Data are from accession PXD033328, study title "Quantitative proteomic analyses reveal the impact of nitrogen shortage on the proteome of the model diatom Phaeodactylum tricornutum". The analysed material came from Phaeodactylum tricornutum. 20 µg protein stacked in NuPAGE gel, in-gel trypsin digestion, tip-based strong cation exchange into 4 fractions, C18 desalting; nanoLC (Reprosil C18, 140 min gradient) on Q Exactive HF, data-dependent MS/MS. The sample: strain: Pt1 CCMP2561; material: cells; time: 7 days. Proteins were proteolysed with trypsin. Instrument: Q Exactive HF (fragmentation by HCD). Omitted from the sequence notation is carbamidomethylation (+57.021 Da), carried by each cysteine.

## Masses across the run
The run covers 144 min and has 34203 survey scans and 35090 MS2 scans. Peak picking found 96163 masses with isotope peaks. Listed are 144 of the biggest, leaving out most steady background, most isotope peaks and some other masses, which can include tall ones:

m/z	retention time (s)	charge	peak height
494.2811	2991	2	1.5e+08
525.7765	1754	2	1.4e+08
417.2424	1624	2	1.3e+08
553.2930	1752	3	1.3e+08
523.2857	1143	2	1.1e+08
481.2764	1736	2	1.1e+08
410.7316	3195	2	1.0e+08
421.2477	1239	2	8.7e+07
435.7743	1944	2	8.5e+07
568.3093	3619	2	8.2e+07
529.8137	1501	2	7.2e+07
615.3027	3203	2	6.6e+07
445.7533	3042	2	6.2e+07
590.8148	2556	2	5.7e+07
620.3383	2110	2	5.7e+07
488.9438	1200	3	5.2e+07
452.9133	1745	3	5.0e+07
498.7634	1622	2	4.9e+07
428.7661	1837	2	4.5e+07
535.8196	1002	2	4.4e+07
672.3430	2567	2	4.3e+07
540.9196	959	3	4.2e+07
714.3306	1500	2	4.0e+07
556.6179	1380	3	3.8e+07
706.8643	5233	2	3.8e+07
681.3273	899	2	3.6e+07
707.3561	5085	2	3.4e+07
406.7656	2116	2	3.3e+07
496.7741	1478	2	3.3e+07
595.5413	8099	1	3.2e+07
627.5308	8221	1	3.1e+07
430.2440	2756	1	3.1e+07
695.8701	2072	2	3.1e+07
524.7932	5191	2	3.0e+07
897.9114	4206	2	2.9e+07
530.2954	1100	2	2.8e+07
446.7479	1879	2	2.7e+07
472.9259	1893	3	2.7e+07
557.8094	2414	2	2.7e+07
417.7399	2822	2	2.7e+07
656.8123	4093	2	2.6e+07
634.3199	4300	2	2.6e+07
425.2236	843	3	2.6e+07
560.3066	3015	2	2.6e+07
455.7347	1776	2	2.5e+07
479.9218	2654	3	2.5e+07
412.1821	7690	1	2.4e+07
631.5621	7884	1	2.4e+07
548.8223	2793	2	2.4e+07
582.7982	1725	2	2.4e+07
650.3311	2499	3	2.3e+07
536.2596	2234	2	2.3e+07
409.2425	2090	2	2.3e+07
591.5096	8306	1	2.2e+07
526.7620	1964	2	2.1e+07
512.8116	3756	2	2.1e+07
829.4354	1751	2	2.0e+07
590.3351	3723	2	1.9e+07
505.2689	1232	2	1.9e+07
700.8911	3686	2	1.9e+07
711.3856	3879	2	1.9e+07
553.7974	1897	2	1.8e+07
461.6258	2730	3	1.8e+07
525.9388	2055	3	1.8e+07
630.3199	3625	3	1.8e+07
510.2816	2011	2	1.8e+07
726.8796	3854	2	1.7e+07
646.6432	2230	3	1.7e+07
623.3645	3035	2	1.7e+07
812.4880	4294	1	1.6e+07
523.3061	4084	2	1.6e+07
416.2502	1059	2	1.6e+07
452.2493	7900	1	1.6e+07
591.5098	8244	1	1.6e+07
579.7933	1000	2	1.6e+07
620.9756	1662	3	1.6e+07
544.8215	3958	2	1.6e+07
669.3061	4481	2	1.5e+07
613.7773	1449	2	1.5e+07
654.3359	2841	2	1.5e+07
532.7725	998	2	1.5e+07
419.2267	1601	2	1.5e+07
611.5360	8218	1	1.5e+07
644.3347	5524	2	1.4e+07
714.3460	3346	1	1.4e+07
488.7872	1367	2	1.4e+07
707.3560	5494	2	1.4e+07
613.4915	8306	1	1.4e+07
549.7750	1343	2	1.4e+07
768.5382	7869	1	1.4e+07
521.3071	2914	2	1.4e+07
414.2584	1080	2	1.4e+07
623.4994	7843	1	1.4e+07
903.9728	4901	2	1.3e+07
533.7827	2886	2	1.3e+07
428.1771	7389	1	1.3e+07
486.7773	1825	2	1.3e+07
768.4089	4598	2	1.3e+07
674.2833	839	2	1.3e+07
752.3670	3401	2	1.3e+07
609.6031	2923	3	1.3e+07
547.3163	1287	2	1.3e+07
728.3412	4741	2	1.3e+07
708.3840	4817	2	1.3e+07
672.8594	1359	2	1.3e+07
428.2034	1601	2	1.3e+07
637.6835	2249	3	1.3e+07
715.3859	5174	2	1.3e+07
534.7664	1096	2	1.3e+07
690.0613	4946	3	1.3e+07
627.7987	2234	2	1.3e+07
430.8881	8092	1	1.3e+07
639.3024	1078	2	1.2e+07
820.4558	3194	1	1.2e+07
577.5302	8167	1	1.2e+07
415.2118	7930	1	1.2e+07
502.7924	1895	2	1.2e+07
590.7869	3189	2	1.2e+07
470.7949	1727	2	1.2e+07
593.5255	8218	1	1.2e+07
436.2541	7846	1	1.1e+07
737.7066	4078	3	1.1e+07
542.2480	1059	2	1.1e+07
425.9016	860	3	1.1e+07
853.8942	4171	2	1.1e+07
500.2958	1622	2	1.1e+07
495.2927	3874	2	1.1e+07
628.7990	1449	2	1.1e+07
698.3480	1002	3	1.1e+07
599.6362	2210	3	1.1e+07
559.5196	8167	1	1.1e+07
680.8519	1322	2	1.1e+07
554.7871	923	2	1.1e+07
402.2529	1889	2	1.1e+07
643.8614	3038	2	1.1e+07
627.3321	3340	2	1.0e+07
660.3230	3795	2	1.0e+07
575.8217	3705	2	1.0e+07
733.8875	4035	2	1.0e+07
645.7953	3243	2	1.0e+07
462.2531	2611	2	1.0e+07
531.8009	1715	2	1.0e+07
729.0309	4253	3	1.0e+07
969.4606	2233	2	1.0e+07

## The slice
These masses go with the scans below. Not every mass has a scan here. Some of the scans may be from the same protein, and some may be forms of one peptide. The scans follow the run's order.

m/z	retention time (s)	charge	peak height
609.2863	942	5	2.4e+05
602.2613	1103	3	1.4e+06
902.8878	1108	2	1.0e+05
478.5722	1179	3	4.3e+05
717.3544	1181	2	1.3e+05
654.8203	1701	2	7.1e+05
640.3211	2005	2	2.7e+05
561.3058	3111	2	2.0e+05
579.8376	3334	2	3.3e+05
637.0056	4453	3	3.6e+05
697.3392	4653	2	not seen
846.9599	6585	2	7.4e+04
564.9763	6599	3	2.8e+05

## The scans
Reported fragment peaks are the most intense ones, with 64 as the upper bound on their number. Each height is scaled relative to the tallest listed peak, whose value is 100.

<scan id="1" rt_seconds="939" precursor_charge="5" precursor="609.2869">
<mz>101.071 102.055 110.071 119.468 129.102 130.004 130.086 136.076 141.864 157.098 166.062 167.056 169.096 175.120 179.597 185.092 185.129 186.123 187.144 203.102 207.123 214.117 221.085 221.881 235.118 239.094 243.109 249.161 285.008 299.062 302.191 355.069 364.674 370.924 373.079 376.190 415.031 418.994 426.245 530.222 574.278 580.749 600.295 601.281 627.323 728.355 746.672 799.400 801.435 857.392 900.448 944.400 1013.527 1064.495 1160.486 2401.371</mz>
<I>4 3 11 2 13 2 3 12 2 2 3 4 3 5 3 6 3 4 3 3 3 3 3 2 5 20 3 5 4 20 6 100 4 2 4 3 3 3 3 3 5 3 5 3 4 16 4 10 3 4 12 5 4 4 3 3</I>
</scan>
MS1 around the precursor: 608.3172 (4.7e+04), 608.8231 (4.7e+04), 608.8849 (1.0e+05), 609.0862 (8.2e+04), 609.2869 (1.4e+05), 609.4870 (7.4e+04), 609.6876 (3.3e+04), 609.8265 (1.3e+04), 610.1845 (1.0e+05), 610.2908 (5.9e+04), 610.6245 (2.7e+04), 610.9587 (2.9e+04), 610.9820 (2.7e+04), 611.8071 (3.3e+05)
Annotation: none made
Assignment: unknown

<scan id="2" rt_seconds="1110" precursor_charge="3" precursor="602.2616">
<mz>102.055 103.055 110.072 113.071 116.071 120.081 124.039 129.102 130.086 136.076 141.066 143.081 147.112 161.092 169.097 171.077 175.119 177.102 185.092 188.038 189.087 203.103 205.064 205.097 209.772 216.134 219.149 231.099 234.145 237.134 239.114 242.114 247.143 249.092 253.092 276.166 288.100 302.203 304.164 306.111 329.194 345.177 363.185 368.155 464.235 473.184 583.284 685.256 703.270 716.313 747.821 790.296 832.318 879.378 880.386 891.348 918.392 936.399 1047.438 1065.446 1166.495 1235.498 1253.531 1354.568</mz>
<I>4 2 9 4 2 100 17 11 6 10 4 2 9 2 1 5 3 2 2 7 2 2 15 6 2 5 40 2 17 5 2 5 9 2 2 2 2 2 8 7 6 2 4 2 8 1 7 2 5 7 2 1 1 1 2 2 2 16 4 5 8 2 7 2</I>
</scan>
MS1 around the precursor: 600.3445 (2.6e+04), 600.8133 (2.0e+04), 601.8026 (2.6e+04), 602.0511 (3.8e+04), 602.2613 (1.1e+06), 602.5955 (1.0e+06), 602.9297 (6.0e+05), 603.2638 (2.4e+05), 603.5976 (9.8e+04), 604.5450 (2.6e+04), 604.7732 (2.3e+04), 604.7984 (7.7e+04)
Annotation: 147.112 -> y1, 234.145 -> y2, 363.185 -> y3, 464.235 -> y4, 716.313 -> y6, 879.378 -> y7, 936.399 -> y8, 1065.446 -> y9, 1166.495 -> y10, 1253.531 -> y11, 1354.568 -> y12, 247.143 -> b2, 304.164 -> b3, 129.102 -> y1-H2O, 130.086 -> y1-NH3, 216.134 -> y2-H2O, 345.177 -> y3-H2O, 583.284 -> y5-H2O, 918.392 -> y8-H2O, 1047.438 -> y9-H2O, 1235.498 -> y11-H2O, 219.149 -> a2, 276.166 -> a3, 161.092 -> int(TS-CO), 171.077 -> int(TS-H2O), 177.102 -> int(FG-CO), 189.087 -> int(TS), 203.103 -> int(TE-CO), 205.064 -> int(GM(ox)), 205.097 -> int(FG), 231.099 -> int(TE), 239.114 -> int(HT), 253.092 -> int(DH), 288.100 -> int(GM(ox)T-H2O), 306.111 -> int(GM(ox)T), 368.155 -> int(HTE), 102.055 -> imm E, 110.072 -> imm H, 120.081 -> imm F, 136.076 -> imm Y, 880.386 -> y7+i
Assignment: VFGM(ox)TSTEGYDHTESK
Confidence in the match: secure
Protein: Flavodoxin-like domain-containing protein (PTTT1_LOCUS35102, A0A8J9X989)

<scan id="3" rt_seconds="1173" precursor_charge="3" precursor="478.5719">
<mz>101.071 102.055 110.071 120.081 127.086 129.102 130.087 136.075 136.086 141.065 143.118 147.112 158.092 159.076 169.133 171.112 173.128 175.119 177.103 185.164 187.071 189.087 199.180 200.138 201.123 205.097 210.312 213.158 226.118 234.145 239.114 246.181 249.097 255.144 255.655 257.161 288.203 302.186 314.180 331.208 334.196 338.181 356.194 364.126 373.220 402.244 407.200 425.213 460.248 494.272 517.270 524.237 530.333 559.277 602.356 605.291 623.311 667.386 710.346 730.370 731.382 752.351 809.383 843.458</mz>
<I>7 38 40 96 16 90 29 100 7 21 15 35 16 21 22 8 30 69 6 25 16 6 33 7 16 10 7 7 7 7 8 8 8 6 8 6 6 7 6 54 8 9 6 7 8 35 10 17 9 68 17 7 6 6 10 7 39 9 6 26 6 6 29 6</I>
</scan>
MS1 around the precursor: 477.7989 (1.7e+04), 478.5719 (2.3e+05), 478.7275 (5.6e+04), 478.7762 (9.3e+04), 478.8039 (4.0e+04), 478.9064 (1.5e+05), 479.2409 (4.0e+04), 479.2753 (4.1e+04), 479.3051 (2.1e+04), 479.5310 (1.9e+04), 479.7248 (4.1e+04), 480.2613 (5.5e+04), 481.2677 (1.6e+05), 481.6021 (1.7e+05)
Annotation: 175.119 -> y1, 331.208 -> y3, 494.272 -> y4, 623.311 -> y5, 710.346 -> y6, 201.123 -> b2, 338.181 -> b3, 425.213 -> b4, 158.092 -> y1-NH3, 257.161 -> y2-NH3, 314.180 -> y3-NH3, 407.200 -> b4-H2O, 173.128 -> a2, 102.055 -> imm E, 110.071 -> imm H, 136.075 -> imm Y
Assignment: VTHSIADSEYGVR
Confidence in the match: secure
Protein: Galactokinase (PTTT1_LOCUS21749, A0A8J9T2S8)

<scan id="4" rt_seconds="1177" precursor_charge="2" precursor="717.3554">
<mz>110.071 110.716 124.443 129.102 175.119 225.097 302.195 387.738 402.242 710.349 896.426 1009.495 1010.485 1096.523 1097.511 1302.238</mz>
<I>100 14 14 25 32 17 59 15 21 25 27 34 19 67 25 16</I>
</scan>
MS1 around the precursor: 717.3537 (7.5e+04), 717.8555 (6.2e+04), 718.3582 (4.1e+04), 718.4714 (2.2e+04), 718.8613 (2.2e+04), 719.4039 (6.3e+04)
Annotation: 175.119 -> y1, 710.349 -> y6, 896.426 -> y8, 1009.495 -> y9, 1096.523 -> y10, 225.097 -> int(HS), 110.071 -> imm H
Assignment: VTHSIADSEYGVR
Confidence in the match: probable
Protein: Galactokinase (PTTT1_LOCUS21749, A0A8J9T2S8)

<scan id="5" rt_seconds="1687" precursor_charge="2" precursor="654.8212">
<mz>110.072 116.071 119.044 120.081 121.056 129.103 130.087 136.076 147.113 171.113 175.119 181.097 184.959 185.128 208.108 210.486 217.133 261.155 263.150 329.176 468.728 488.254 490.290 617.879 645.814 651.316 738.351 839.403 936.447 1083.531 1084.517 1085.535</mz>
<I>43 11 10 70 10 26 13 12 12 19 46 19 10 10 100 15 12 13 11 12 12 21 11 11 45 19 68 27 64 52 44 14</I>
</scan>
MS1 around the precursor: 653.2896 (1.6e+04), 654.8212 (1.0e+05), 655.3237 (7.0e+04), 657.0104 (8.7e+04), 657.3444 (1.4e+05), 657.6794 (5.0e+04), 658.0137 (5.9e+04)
Annotation: 175.119 -> y1, 488.254 -> y4, 651.316 -> y5, 738.351 -> y6, 839.403 -> y7, 936.447 -> y8, 468.728 -> y8²⁺, 1083.531 -> y9, 208.108 -> b2-H2O, 645.814 -> precursor-H2O²⁺, 120.081 -> imm F, 136.076 -> imm Y
Assignment: QPFPTSYGQQR
Confidence in the match: secure
Protein: Uncharacterized protein (PTTT1_LOCUS14880, A0A8J9S2L5)

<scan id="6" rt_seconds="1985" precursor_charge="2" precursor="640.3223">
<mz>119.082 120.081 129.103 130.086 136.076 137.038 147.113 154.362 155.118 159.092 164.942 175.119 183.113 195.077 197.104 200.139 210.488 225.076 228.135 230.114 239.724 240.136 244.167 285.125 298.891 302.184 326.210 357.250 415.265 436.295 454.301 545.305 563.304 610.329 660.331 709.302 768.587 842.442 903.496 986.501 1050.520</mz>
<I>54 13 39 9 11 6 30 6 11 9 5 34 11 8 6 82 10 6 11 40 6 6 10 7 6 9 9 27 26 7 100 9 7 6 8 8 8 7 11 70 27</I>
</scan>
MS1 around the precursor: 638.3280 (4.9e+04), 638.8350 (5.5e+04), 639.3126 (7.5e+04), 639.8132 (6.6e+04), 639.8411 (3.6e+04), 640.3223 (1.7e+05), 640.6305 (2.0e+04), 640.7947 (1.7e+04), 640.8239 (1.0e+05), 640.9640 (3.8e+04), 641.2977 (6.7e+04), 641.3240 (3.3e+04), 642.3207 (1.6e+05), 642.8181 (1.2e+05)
Annotation: 147.113 -> y1, 357.250 -> y3, 454.301 -> y4, 903.496 -> y8, 1050.520 -> y9, 230.114 -> b2, 129.103 -> y1-H2O, 130.086 -> y1-NH3, 436.295 -> y4-H2O, 120.081 -> imm F
Assignment: TQM(ox)TSNFPPIK
Confidence in the match: probable
Protein: Uncharacterized protein (PHATRDRAFT_43123, B7FQQ2)

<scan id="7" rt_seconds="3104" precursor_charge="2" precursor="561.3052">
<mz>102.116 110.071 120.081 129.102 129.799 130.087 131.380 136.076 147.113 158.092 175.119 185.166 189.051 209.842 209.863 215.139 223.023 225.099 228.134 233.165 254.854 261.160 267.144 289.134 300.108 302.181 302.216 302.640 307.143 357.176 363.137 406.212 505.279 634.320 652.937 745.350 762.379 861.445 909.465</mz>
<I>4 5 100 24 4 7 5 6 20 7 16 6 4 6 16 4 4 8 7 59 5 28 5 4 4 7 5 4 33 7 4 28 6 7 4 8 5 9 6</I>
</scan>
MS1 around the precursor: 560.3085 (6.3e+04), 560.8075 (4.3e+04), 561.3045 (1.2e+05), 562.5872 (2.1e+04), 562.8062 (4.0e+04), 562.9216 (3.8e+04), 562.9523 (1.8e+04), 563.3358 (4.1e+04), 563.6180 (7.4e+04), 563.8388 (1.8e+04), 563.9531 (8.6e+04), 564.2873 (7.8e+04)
Annotation: 147.113 -> y1, 307.143 -> y2, 406.212 -> y3, 505.279 -> y4, 634.320 -> y5, 762.379 -> y6, 861.445 -> y7, 261.160 -> b2, 129.102 -> y1-H2O, 130.087 -> y1-NH3, 289.134 -> y2-H2O, 745.350 -> y6-NH3, 233.165 -> a2, 228.134 -> int(VQ), 357.176 -> int(VQE), 120.081 -> imm F
Assignment: FLVQEVVCK
Confidence in the match: secure
Protein: Uncharacterized protein (PHATRDRAFT_12877, B7G0I6)

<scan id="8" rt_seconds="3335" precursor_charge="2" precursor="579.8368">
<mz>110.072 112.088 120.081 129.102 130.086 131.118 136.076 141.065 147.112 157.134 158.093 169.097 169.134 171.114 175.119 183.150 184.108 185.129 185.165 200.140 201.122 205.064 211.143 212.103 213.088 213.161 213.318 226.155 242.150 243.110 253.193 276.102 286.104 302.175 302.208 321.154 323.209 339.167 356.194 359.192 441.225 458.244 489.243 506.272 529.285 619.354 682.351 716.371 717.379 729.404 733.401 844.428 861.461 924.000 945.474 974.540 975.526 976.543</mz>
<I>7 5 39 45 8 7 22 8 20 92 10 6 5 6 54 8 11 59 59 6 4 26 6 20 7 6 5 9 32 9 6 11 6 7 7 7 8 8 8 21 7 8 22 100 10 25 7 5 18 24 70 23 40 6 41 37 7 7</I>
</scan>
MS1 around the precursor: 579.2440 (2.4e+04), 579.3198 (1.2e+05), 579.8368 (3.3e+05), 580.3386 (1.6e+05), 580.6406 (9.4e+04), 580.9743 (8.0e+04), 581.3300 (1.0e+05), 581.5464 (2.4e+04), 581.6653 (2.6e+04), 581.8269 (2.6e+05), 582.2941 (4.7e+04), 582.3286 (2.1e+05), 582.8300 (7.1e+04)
Annotation: 175.119 -> y1, 506.272 -> y4, 619.354 -> y5, 733.401 -> y6, 861.461 -> y7, 974.540 -> y8, 185.129 -> b2, 158.093 -> y1-NH3, 321.154 -> y2-NH3, 489.243 -> y4-NH3, 716.371 -> y6-NH3, 844.428 -> y7-NH3, 157.134 -> a2, 169.097 -> int(PA), 183.150 -> int(LP-CO), 211.143 -> int(LP), 242.150 -> int(LQ), 243.110 -> int(QN), 356.194 -> int(LQN), 112.088 -> imm R-NH3, 136.076 -> imm Y
Assignment: AILQNLPAYR
Confidence in the match: secure
Protein: Photosystem I reaction center subunit XI (psaL, A0T0M6)

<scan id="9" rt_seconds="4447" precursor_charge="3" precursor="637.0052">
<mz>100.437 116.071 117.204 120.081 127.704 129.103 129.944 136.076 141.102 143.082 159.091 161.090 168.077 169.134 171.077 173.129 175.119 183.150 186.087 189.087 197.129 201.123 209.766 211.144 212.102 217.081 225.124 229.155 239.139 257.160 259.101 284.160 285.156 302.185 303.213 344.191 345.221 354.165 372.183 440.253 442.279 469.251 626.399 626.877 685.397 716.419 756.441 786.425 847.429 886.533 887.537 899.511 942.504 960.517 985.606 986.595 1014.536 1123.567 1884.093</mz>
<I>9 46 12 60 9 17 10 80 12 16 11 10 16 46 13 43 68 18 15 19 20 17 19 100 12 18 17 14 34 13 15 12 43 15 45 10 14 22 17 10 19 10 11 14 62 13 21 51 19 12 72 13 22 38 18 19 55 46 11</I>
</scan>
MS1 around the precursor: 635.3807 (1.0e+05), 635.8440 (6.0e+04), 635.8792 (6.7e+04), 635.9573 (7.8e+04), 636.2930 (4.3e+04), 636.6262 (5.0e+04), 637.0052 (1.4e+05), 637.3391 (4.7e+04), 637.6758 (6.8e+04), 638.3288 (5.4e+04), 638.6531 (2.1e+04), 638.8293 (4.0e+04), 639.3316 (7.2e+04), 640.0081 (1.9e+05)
Annotation: 175.119 -> y1, 303.213 -> y2, 847.429 -> y7, 960.517 -> y8, 1123.567 -> y9, 189.087 -> b2, 786.425 -> b8, 942.504 -> y8-H2O, 171.077 -> b2-H2O, 284.160 -> b3-H2O, 161.090 -> a2, 259.101 -> int(SGN), 285.156 -> int(GNI), 136.076 -> imm Y
Assignment: STLSGNILYLTDNVDKR
Confidence in the match: probable
Protein: Tr-type G domain-containing protein (PTTT1_LOCUS52612, A0A8J9TNN1)

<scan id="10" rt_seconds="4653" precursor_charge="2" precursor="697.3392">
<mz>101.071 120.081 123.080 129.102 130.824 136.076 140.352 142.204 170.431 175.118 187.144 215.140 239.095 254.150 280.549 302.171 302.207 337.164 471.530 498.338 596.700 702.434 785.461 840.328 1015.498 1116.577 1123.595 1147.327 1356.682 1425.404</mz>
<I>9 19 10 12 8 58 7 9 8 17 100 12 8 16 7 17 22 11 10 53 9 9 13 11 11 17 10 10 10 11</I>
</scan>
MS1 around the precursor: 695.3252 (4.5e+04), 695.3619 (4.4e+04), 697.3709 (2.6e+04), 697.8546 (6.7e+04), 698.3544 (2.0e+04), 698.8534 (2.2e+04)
Annotation: none made
Assignment: unidentified

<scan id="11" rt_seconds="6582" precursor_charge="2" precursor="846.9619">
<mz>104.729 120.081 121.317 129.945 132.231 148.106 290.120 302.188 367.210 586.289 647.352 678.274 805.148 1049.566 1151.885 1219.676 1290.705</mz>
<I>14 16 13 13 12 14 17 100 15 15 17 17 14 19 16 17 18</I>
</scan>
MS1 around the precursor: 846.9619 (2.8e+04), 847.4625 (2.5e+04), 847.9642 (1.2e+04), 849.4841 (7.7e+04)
Annotation: 647.352 -> y5, 1049.566 -> y9, 1219.676 -> y11, 1290.705 -> y12, 290.120 -> b3, 120.081 -> imm F
Assignment: AAM(ox)LAVAGFVVPEFVR
Confidence in the match: probable
Protein: Protein fucoxanthin chlorophyll a/c protein (Lhcr13, B7G502)

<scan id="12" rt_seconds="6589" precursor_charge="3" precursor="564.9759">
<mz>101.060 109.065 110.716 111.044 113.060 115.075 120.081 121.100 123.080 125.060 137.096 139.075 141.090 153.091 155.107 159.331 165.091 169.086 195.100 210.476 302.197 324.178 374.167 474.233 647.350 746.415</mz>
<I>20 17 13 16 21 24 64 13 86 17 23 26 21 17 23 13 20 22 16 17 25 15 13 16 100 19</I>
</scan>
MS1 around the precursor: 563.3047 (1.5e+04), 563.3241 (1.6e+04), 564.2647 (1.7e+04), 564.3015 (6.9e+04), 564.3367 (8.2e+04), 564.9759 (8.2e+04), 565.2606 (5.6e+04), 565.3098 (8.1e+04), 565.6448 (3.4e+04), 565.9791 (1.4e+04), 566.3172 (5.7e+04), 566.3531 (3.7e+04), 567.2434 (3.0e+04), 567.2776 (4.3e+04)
Annotation: 647.350 -> y5, 324.178 -> y5²⁺, 746.415 -> y6, 474.233 -> b5, 120.081 -> imm F
Assignment: AAM(ox)LAVAGFVVPEFVR
Confidence in the match: uncertain
Protein: Protein fucoxanthin chlorophyll a/c protein (Lhcr13, B7G502), if the peptide is right

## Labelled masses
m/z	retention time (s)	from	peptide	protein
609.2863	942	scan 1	no label	-
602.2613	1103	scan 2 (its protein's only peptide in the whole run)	VFGM(ox)TSTEGYDHTESK	Flavodoxin-like domain-containing protein (A0A8J9X989) (rests on one peptide)
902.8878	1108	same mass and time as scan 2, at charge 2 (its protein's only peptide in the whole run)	VFGM(ox)TSTEGYDHTESK	Flavodoxin-like domain-containing protein (A0A8J9X989) (rests on one peptide)
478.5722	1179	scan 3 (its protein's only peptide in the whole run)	VTHSIADSEYGVR	Galactokinase (A0A8J9T2S8) (rests on one peptide)
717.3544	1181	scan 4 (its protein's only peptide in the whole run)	VTHSIADSEYGVR	Galactokinase (A0A8J9T2S8) (rests on one peptide)
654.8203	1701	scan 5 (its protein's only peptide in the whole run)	QPFPTSYGQQR	Uncharacterized protein (A0A8J9S2L5) (rests on one peptide)
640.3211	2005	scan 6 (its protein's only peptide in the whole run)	TQM(ox)TSNFPPIK	Uncharacterized protein (B7FQQ2) (rests on one peptide)
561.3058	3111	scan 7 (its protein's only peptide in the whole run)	FLVQEVVCK	Uncharacterized protein (B7G0I6) (rests on one peptide)
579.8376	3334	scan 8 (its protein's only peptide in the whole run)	AILQNLPAYR	psaL (rests on one peptide)
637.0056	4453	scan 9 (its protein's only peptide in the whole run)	STLSGNILYLTDNVDKR	Tr-type G domain-containing protein (A0A8J9TNN1) (rests on one peptide)
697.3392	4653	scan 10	no label	-
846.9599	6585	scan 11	AAM(ox)LAVAGFVVPEFVR	Lhcr13
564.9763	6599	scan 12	AAM(ox)LAVAGFVVPEFVR (uncertain)	Lhcr13, if the peptide is right